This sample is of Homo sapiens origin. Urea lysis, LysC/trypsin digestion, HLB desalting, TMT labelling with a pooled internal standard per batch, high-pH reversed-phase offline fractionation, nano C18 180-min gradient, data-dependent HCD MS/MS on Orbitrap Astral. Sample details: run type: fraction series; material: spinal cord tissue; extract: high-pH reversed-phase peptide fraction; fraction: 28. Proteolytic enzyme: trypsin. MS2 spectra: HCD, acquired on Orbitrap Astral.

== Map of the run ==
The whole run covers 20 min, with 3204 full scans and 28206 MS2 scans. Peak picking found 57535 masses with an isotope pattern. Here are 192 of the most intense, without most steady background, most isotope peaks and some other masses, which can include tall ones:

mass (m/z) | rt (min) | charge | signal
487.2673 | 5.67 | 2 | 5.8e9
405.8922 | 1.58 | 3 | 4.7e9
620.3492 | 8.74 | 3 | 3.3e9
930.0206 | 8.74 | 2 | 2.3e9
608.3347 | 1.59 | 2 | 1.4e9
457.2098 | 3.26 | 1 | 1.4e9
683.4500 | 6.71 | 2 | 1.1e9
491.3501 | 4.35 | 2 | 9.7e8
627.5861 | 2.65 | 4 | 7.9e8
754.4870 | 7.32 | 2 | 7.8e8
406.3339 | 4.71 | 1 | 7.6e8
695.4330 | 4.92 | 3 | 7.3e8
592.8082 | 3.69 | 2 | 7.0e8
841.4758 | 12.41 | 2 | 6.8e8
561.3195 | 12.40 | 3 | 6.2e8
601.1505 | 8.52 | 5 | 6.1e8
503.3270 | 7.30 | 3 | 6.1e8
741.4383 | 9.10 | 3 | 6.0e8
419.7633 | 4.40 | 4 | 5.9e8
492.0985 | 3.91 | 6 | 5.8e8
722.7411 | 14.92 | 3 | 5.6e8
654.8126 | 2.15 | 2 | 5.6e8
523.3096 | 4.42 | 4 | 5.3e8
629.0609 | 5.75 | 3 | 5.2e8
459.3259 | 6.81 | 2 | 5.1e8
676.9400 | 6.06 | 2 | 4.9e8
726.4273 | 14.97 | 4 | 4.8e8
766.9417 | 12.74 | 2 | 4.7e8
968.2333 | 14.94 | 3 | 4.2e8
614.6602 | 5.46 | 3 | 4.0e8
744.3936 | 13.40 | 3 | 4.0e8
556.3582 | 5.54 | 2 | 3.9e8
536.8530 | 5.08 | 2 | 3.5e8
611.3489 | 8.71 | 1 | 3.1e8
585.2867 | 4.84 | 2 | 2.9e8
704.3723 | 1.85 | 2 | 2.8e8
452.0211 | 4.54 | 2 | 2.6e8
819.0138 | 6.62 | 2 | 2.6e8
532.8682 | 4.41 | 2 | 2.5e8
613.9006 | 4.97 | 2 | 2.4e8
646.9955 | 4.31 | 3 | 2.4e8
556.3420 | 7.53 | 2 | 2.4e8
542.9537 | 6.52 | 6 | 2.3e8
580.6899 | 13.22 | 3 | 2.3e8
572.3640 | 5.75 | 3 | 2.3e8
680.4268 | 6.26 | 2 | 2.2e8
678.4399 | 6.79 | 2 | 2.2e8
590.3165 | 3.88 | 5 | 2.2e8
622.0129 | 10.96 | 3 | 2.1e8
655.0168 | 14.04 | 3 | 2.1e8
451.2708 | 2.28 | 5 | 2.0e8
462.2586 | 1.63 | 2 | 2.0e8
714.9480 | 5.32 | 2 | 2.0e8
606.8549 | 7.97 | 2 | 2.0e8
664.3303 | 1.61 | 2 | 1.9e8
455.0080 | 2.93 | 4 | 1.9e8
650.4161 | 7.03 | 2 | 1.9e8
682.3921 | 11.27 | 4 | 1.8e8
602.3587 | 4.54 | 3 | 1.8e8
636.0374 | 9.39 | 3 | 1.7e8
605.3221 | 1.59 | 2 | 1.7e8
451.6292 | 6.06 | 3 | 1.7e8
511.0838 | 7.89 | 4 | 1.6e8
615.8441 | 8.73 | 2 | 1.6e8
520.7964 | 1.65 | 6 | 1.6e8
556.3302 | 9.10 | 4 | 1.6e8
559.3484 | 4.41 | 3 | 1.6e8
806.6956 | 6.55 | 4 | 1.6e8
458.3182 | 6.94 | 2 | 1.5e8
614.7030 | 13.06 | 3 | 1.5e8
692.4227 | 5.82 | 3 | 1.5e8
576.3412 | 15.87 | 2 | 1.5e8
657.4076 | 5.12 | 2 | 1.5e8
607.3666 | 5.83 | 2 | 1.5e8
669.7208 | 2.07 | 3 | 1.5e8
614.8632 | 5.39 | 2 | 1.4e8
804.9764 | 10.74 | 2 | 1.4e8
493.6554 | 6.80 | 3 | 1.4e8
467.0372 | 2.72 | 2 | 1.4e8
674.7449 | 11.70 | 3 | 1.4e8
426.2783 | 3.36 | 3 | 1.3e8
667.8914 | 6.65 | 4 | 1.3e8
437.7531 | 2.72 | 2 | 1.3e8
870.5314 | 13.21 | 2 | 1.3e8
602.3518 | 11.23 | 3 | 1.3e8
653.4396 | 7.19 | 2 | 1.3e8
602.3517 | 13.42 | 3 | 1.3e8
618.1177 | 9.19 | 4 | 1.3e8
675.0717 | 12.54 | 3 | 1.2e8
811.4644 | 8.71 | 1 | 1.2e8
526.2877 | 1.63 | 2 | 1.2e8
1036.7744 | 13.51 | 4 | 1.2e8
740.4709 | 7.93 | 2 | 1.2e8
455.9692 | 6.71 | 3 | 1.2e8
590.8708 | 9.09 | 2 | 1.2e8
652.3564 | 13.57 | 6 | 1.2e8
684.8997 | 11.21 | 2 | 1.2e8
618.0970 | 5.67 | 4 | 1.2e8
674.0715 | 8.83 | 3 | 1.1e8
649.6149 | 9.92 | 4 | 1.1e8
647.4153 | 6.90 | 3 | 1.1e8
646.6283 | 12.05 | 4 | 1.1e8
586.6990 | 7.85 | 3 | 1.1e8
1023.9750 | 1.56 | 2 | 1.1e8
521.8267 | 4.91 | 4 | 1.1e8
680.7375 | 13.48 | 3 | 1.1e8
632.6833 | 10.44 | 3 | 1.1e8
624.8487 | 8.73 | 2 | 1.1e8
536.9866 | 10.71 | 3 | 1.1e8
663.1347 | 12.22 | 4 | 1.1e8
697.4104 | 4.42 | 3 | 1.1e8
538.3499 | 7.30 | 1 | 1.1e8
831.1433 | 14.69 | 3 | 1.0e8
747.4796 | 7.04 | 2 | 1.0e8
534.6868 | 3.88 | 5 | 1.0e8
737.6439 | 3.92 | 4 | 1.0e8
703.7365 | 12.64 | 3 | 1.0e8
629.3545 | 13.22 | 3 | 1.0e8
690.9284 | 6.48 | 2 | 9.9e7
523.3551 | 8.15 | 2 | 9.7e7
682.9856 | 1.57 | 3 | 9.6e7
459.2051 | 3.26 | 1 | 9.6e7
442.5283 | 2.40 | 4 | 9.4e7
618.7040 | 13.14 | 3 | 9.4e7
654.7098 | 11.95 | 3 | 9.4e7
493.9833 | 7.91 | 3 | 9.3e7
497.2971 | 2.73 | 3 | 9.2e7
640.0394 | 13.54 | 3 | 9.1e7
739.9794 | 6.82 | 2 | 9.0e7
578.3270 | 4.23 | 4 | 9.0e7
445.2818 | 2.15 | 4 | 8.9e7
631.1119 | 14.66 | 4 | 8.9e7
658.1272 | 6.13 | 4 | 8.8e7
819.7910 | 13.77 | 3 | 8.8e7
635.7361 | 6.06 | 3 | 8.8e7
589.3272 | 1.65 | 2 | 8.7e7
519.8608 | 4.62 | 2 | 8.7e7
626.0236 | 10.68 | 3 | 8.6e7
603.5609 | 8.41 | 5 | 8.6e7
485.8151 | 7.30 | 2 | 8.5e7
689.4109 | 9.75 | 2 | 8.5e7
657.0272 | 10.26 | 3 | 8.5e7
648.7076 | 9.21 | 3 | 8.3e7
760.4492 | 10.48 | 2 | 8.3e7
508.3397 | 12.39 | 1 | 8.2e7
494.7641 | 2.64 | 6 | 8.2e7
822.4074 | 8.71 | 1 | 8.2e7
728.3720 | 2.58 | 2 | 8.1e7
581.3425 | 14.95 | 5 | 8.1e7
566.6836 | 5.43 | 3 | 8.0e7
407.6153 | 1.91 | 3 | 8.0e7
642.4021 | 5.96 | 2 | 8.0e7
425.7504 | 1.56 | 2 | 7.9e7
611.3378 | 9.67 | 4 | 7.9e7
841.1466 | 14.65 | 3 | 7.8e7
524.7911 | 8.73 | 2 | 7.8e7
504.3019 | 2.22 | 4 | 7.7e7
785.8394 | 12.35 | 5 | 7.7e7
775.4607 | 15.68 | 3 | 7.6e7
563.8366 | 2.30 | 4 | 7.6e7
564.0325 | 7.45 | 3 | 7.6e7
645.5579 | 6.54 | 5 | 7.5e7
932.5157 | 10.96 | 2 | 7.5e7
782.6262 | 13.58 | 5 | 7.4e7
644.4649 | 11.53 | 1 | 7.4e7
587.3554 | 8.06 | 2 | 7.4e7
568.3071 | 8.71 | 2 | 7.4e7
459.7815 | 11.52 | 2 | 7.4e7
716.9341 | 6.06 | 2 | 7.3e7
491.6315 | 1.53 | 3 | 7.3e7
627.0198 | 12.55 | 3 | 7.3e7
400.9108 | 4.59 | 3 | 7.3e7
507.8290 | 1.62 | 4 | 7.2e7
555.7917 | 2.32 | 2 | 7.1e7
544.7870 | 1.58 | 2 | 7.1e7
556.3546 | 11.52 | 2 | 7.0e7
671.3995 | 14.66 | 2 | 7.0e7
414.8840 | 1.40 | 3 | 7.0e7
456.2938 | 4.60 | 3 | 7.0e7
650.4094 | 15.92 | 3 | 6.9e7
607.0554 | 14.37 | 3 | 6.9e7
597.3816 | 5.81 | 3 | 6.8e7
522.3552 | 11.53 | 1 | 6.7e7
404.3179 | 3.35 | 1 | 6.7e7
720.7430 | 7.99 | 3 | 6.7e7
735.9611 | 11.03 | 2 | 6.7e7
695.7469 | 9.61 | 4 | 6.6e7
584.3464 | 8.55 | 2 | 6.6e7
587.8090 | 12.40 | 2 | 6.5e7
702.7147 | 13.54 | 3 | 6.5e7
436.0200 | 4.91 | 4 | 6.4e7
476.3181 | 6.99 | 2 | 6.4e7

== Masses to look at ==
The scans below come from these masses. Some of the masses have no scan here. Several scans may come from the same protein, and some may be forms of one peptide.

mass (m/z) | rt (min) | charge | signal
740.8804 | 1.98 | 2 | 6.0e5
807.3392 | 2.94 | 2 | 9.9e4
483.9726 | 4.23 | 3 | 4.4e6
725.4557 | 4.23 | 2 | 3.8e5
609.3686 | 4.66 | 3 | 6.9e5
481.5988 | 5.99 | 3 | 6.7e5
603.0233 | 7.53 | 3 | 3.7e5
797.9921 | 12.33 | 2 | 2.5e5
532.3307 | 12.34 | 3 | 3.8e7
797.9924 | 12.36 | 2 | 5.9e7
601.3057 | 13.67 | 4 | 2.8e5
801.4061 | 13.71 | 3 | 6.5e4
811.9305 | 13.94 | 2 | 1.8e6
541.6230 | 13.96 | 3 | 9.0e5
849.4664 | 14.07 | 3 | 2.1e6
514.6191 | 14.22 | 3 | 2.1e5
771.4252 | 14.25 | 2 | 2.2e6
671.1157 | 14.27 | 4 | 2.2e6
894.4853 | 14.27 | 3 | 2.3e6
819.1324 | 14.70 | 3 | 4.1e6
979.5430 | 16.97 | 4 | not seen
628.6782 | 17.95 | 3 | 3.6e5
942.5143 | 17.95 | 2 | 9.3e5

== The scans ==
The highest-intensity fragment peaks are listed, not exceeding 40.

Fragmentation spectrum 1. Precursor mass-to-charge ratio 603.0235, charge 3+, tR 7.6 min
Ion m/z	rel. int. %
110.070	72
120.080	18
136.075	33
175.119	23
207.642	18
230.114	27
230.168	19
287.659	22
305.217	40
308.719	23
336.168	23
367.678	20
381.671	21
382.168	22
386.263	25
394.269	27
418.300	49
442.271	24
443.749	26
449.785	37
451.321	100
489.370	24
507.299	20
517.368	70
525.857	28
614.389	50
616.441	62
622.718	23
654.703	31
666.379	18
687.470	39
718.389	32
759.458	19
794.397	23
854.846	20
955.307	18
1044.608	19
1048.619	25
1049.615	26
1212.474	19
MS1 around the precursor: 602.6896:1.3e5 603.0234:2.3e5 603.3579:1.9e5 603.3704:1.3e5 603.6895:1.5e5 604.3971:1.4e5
Likeliest peptide: [TMTpro]-LVVATQNYYK[TMTpro] (99%)
Identified fragments: 451.321 -> y(1), 614.389 -> y(2), 418.300 -> b(1), 517.368 -> b(2), 616.441 -> b(3), 687.470 -> b(4), 489.370 -> a(2), 136.075 -> imm. Y, 305.217 -> tag ion

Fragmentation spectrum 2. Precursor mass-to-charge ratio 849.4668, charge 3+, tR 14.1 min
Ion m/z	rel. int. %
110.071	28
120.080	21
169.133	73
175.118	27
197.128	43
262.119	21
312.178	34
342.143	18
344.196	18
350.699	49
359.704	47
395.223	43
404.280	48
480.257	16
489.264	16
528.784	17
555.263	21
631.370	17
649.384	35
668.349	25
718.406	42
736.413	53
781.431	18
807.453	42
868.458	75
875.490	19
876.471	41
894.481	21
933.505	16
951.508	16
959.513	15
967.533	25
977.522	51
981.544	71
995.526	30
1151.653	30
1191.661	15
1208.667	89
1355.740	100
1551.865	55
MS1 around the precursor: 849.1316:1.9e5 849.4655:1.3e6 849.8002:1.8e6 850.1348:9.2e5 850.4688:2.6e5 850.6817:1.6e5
Likeliest peptide: [TMTpro]-VSGTSASTPVFGGILSLINEHR (99%)
Identified fragments: 175.118 -> y(1), 312.178 -> y(2), 555.263 -> y(4), 668.349 -> y(5), 781.431 -> y(6), 868.458 -> y(7), 981.544 -> y(8), 1151.653 -> y(10), 1208.667 -> y(11), 1355.740 -> y(12), 1551.865 -> y(14), 404.280 -> b(1), 649.384 -> b(4), 736.413 -> b(5), 807.453 -> b(6), 894.481 -> b(7), 995.526 -> b(8), 1191.661 -> b(10), 631.370 -> b(4)-H2O, 718.406 -> b(5)-H2O, 876.471 -> b(7)-H2O, 977.522 -> b(8)-H2O, 967.533 -> a(8), 169.133 -> internal-PV-CO, 197.128 -> internal-PV, 262.119 -> internal-FGG, 344.196 -> internal-PVF, 110.071 -> imm. H, 120.080 -> imm. F

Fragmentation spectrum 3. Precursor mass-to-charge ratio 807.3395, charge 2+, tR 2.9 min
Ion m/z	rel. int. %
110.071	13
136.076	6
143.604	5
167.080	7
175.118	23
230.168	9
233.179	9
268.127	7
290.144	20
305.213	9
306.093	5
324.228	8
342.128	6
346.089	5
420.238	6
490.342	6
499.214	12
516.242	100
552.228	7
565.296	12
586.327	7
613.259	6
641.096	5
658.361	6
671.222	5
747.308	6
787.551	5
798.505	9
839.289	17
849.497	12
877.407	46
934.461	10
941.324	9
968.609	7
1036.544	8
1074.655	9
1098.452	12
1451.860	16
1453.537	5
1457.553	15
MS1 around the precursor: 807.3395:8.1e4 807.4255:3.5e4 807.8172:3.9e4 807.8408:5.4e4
Likeliest peptide: [TMTpro]-MEGMDDDPEDR (90%)
Identified fragments: 175.118 -> y(1), 290.144 -> y(2), 516.242 -> y(4), 565.296 -> b(2), 1098.452 -> b(7), 499.214 -> y(4)-NH3, 613.259 -> y(5)-H2O, 342.128 -> internal-DPE, 346.089 -> internal-DDD, 305.213 -> tag ion

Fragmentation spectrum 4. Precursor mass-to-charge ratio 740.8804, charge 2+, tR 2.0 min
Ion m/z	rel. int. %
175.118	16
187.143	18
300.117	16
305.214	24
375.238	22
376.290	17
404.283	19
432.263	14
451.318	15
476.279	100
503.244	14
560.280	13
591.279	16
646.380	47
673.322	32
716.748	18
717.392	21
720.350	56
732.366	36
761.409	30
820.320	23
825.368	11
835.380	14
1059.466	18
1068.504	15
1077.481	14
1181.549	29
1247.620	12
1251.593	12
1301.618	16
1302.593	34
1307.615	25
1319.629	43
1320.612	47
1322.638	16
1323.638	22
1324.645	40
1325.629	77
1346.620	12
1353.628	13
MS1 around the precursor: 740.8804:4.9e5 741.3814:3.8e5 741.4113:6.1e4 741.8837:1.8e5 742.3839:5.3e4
Likeliest peptide: [TMTpro]-VNGADEDTISR (99%)
Identified fragments: 175.118 -> y(1), 375.238 -> y(3), 476.279 -> y(4), 720.350 -> y(6), 835.380 -> y(7), 1077.481 -> y(10), 404.283 -> b(1), 646.380 -> b(4), 761.409 -> b(5), 1059.466 -> y(10)-H2O, 376.290 -> a(1), 732.366 -> precursor-NH3^2, 305.214 -> tag ion

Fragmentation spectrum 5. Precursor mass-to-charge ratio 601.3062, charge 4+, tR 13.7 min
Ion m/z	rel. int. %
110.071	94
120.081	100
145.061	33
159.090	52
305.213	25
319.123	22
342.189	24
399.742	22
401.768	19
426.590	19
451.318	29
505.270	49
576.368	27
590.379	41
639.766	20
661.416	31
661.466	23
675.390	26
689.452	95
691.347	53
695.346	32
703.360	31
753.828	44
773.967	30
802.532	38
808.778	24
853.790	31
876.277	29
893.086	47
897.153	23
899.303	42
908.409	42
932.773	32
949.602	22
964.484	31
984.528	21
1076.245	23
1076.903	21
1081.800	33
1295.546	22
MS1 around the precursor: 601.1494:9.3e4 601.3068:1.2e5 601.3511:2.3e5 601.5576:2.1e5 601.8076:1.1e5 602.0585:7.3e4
Likeliest peptide: [TMTpro]-GLTLLFASGDSGAGC[Carbamidomethyl]WSVSGR (90%)
Identified fragments: 505.270 -> y(5), 691.347 -> y(6), 908.409 -> y(8), 1295.546 -> y(13), 576.368 -> b(3), 689.452 -> b(4), 802.532 -> b(5), 949.602 -> b(6), 639.766 -> y(13)-NH3^2, 120.081 -> imm. F, 159.090 -> imm. W, 305.213 -> tag ion

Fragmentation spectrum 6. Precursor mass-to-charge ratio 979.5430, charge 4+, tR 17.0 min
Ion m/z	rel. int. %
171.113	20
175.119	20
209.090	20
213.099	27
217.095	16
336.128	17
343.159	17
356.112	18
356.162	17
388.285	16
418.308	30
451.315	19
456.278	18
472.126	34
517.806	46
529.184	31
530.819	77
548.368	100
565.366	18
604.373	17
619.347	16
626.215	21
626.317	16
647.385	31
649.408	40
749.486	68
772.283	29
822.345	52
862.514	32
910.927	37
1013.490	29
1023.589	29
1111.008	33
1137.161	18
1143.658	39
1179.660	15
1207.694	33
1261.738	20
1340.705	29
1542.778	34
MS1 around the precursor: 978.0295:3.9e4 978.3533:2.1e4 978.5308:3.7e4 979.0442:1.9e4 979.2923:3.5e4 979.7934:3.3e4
Likeliest peptide: [TMTpro]-FLAIVTESAGGGSFLVIPLEQTGRIEPN[Deamidated]YPK[TMTpro] with an M+2 precursor (35%); alternatively [TMTpro]-FLAIVTESAGGGSFLVIPLEQ[Deamidated]TGRIEPNYPK[TMTpro] with an M+2 precursor (20%)
Identified fragments, taking the likeliest candidate: 451.315 -> y(1), 548.368 -> y(2), 565.366 -> b(2), 749.486 -> b(4)

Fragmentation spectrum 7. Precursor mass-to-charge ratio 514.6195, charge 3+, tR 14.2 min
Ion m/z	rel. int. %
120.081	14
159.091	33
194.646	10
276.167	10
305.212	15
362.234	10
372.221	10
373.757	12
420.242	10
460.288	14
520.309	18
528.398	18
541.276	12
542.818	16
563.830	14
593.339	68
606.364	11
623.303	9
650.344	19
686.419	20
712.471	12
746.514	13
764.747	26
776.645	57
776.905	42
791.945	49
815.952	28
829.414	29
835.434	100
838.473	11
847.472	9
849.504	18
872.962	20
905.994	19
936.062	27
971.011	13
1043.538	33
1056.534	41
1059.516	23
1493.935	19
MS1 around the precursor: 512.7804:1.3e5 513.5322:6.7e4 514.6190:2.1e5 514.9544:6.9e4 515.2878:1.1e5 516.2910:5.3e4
Likeliest peptide: [TMTpro]-DVMWIGFLTR (90%)
Identified fragments: 276.167 -> y(2), 593.339 -> y(5), 420.242 -> b(1), 650.344 -> b(3), 372.221 -> y(3)-NH3, 120.081 -> imm. F, 159.091 -> imm. W, 305.212 -> tag ion

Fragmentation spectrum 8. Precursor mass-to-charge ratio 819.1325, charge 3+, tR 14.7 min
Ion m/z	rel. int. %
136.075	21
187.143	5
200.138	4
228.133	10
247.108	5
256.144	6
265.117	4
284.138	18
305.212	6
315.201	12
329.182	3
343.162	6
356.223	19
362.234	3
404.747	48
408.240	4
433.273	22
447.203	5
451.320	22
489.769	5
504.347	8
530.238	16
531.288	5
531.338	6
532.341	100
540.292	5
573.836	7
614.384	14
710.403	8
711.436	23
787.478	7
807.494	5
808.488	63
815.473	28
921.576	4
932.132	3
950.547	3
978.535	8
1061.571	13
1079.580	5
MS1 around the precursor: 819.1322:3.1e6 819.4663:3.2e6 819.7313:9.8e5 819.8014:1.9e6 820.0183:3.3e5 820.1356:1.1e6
Likeliest peptide: [TMTpro]-GAVPWYTINLDLPPYK[TMTpro] (99%)
Identified fragments: 451.320 -> y(1), 614.384 -> y(2), 711.436 -> y(3), 356.223 -> y(3)^2, 808.488 -> y(4), 404.747 -> y(4)^2, 921.576 -> y(5), 362.234 -> b(1), 433.273 -> b(2), 532.341 -> b(3), 815.473 -> b(5), 978.535 -> b(6), 1079.580 -> b(7), 1061.571 -> b(7)-H2O, 504.347 -> a(3), 787.478 -> a(5), 950.547 -> a(6), 200.138 -> internal-IN-CO, 228.133 -> internal-IN, 247.108 -> internal-YT-H2O, 256.144 -> internal-PW-CO, 265.117 -> internal-YT, 284.138 -> internal-PW, 329.182 -> internal-TIN, 343.162 -> internal-NLD, 447.203 -> internal-PWY, 136.075 -> imm. Y, 305.212 -> tag ion

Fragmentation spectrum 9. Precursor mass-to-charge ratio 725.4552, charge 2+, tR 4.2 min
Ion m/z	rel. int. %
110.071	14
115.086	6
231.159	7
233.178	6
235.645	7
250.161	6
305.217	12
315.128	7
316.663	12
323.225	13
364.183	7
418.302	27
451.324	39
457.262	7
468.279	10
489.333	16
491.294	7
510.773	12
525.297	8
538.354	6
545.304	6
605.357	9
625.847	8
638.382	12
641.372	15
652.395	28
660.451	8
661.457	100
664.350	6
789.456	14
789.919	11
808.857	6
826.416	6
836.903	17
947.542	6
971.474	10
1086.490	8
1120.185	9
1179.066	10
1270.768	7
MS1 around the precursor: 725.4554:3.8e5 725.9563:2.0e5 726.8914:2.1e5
Likeliest peptide: [TMTpro]-LAYHPLK[TMTpro] (80%)
Identified fragments: 451.324 -> y(1), 661.457 -> y(3), 418.302 -> b(1), 489.333 -> b(2), 652.395 -> b(3), 789.456 -> b(4), 491.294 -> b(6)-H2O^2, 110.071 -> imm. H

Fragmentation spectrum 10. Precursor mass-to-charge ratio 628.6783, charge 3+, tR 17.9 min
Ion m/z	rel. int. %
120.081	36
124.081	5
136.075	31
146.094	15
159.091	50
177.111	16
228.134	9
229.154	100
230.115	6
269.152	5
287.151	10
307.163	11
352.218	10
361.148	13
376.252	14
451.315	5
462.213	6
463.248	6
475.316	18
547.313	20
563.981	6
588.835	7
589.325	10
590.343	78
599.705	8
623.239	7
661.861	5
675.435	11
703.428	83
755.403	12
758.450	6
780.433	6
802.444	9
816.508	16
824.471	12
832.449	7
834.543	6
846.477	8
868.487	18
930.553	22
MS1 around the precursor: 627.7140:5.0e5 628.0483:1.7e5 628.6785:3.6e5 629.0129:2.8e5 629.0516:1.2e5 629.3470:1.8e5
Likeliest peptide: [TMTpro]-AVDLLNYTQWFPI (99%)
Identified fragments: 229.154 -> y(2), 376.252 -> b(1), 475.316 -> b(2), 590.343 -> b(3), 703.428 -> b(4), 816.508 -> b(5), 930.553 -> b(6), 675.435 -> a(4), 228.134 -> internal-LN, 462.213 -> internal-QWF, 120.081 -> imm. F, 136.075 -> imm. Y, 159.091 -> imm. W

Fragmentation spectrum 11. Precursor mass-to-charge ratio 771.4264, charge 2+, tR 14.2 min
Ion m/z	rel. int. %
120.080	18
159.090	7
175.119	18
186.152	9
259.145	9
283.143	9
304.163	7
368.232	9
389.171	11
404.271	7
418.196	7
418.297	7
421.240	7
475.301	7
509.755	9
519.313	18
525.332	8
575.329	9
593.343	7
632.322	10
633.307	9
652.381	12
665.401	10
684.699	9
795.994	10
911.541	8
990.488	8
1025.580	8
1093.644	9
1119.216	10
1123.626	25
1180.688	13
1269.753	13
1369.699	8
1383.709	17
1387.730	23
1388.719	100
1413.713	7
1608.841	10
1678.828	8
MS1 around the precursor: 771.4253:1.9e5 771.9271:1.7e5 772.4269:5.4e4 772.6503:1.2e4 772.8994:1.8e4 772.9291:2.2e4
Likeliest peptide: [TMTpro]-DVMWIGFLTR (90%)
Identified fragments: 175.119 -> y(1), 593.343 -> y(5), 519.313 -> b(2), 259.145 -> y(2)-NH3, 575.329 -> y(5)-H2O, 120.080 -> imm. F, 159.090 -> imm. W

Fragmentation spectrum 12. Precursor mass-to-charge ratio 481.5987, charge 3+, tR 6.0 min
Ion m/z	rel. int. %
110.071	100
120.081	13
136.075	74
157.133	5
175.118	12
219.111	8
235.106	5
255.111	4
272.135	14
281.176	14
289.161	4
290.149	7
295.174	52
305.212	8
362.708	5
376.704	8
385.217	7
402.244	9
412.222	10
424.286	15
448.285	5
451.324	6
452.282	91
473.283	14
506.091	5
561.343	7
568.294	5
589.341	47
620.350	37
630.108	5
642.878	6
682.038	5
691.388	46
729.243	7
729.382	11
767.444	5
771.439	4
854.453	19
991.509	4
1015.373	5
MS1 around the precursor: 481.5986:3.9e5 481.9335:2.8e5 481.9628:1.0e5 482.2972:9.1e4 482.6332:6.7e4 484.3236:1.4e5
Likeliest peptide: [TMTpro]-FHYAFALNR (99%)
Identified fragments: 175.118 -> y(1), 289.161 -> y(2), 402.244 -> y(3), 473.283 -> y(4), 620.350 -> y(5), 691.388 -> y(6), 854.453 -> y(7), 991.509 -> y(8), 452.282 -> b(1), 589.341 -> b(2), 295.174 -> b(2)^2, 376.704 -> b(3)^2, 412.222 -> b(4)^2, 272.135 -> y(2)-NH3, 385.217 -> y(3)-NH3, 424.286 -> a(1), 561.343 -> a(2), 219.111 -> internal-AF, 235.106 -> internal-YA, 290.149 -> internal-AFA, 110.071 -> imm. H, 120.081 -> imm. F, 136.075 -> imm. Y, 305.212 -> tag ion

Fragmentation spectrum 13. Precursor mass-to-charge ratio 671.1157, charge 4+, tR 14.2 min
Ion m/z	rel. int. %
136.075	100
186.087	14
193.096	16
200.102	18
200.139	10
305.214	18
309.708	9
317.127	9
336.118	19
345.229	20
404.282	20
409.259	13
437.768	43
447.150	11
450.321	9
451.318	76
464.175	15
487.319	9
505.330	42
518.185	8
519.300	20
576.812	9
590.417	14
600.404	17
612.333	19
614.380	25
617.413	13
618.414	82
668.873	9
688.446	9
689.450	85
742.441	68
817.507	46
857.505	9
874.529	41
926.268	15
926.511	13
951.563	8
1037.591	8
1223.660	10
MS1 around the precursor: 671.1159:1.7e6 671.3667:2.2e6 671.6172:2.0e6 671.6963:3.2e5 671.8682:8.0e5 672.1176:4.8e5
Likeliest peptide: [TMTpro]-VTIAQGYDALSSMANIAGYK[TMTpro] (99%)
Identified fragments: 451.318 -> y(1), 614.380 -> y(2), 742.441 -> y(4), 404.282 -> b(1), 505.330 -> b(2), 618.414 -> b(3), 689.450 -> b(4), 817.507 -> b(5), 874.529 -> b(6), 1037.591 -> b(7), 1223.660 -> b(9), 487.319 -> b(2)-H2O, 600.404 -> b(3)-H2O, 857.505 -> b(6)-NH3, 590.417 -> a(3), 186.087 -> internal-QG, 200.102 -> internal-AQ, 317.127 -> internal-MAN, 336.118 -> internal-GYD, 464.175 -> internal-QGYD, 136.075 -> imm. Y, 305.214 -> tag ion

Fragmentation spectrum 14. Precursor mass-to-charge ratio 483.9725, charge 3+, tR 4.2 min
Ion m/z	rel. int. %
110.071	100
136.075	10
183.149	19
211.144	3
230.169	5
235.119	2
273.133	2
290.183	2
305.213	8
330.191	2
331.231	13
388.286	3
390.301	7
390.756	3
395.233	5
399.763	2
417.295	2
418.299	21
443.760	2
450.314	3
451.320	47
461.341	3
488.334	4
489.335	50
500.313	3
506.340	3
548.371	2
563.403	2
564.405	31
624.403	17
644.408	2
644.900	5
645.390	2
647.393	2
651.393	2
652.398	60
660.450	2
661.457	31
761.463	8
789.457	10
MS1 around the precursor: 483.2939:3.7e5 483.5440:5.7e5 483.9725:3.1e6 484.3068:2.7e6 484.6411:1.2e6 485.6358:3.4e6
Likeliest peptide: [TMTpro]-LAYHPLK[TMTpro] (99%)
Identified fragments: 451.320 -> y(1), 564.405 -> y(2), 661.457 -> y(3), 331.231 -> y(3)^2, 399.763 -> y(4)^2, 418.299 -> b(1), 489.335 -> b(2), 652.398 -> b(3), 789.457 -> b(4), 395.233 -> b(4)^2, 443.760 -> b(5)^2, 390.301 -> a(1), 461.341 -> a(2), 624.403 -> a(3), 761.463 -> a(4), 183.149 -> internal-PL-CO, 211.144 -> internal-PL, 235.119 -> internal-HP, 110.071 -> imm. H, 136.075 -> imm. Y, 305.213 -> tag ion

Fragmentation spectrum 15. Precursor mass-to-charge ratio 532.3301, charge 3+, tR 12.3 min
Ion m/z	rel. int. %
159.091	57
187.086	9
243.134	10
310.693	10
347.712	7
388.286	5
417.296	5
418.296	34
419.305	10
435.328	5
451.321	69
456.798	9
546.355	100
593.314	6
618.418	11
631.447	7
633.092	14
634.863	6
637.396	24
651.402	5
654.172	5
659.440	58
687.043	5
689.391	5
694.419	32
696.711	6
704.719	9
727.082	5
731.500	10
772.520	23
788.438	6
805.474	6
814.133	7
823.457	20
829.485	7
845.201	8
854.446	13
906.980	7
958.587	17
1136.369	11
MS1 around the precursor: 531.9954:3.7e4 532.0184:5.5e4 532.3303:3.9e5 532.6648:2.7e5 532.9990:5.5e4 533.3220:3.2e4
Likeliest peptide: [TMTpro]-IQILEGWK[TMTpro] (99%)
Identified fragments: 451.321 -> y(1), 637.396 -> y(2), 694.419 -> y(3), 347.712 -> y(3)^2, 823.457 -> y(4), 418.296 -> b(1), 546.355 -> b(2), 659.440 -> b(3), 772.520 -> b(4), 958.587 -> b(6), 310.693 -> y(2)-NH3^2, 631.447 -> a(3), 243.134 -> internal-LE, 159.091 -> imm. W

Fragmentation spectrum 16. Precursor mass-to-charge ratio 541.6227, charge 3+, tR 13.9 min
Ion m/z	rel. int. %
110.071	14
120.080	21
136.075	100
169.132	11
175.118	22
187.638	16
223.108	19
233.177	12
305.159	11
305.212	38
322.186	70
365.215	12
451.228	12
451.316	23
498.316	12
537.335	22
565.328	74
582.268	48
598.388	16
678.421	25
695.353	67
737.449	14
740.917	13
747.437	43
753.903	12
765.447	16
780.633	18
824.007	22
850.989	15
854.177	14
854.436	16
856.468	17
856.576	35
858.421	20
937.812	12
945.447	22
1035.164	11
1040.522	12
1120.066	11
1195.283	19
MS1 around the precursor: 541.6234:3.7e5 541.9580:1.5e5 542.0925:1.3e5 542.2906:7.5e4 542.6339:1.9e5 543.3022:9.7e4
Likeliest peptide: [TMTpro]-PYLSYLMEFR (99%)
Identified fragments: 175.118 -> y(1), 322.186 -> y(2), 451.228 -> y(3), 582.268 -> y(4), 695.353 -> y(5), 858.421 -> y(6), 945.447 -> y(7), 565.328 -> b(2), 765.447 -> b(4), 305.159 -> y(2)-NH3, 1040.522 -> y(8)-H2O, 747.437 -> b(4)-H2O, 537.335 -> a(2), 737.449 -> a(4), 120.080 -> imm. F, 136.075 -> imm. Y, 305.212 -> tag ion

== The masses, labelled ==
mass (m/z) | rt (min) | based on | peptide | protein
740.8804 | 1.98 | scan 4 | [TMTpro]-VNGADEDTISR | MAP3K5
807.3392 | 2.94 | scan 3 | [TMTpro]-MEGMDDDPEDR | TJP2
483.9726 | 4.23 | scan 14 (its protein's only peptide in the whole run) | [TMTpro]-LAYHPLK[TMTpro] | NIBAN2 (rests on one peptide)
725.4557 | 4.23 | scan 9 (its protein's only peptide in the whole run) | [TMTpro]-LAYHPLK[TMTpro] (uncertain) | NIBAN2, if the peptide is right (rests on one peptide)
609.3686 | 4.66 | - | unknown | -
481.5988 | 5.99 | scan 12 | [TMTpro]-FHYAFALNR | MAP3K5 (or a close relative)
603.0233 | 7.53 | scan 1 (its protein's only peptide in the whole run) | [TMTpro]-LVVATQNYYK[TMTpro] | RUSC2 (rests on one peptide)
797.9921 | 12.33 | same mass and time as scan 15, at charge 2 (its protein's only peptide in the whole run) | [TMTpro]-IQILEGWK[TMTpro] | NQO1 (rests on one peptide)
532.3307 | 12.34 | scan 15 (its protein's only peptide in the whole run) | [TMTpro]-IQILEGWK[TMTpro] | NQO1 (rests on one peptide)
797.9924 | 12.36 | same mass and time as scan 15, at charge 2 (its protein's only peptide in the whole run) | [TMTpro]-IQILEGWK[TMTpro] | NQO1 (rests on one peptide)
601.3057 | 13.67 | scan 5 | [TMTpro]-GLTLLFASGDSGAGC[Carbamidomethyl]WSVSGR | TPP1
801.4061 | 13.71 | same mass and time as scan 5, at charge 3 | [TMTpro]-GLTLLFASGDSGAGC[Carbamidomethyl]WSVSGR | TPP1
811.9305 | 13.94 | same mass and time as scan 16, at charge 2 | [TMTpro]-PYLSYLMEFR | CORO2B
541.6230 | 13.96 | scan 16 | [TMTpro]-PYLSYLMEFR | CORO2B
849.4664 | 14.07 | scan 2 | [TMTpro]-VSGTSASTPVFGGILSLINEHR | TPP1
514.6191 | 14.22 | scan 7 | [TMTpro]-DVMWIGFLTR | ASAH1
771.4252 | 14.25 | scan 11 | [TMTpro]-DVMWIGFLTR | ASAH1
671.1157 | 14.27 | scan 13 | [TMTpro]-VTIAQGYDALSSMANIAGYK[TMTpro] | NNT
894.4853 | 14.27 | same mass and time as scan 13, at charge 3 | [TMTpro]-VTIAQGYDALSSMANIAGYK[TMTpro] | NNT
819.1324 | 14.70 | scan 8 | [TMTpro]-GAVPWYTINLDLPPYK[TMTpro] | ASAH1
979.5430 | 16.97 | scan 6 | [TMTpro]-FLAIVTESAGGGSFLVIPLEQTGRIEPN[Deamidated]YPK[TMTpro] with an M+2 precursor (only a guess) | CORO2B, if the peptide is right
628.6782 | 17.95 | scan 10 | [TMTpro]-AVDLLNYTQWFPI | TJP2
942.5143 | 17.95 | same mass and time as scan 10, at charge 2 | [TMTpro]-AVDLLNYTQWFPI | TJP2

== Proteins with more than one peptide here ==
- Scans 2 and 5: 2 peptides of Tripeptidyl-peptidase 1 (TPP1, O14773). These scans cover residues 351-371 and 471-492 of its 563 residues.
- Scans 3 and 10: 2 peptides of Tight junction protein 2 (TJP2, Q9UDY2). These scans cover residues 797-809 and 890-900 of its 1190 residues.
- Scans 4 and 12: 2 peptides of Mitogen-activated protein kinase kinase kinase 5 (MAP3K5, Q99683). These scans cover residues 353-361 and 1319-1329 of its 1374 residues. 1 of the peptides could also come from a close relative.
- Scans 7, 8 and 11: 2 peptides of Acid ceramidase (ASAH1, Q13510). These scans cover residues 45-60 and 245-254 of its 395 residues.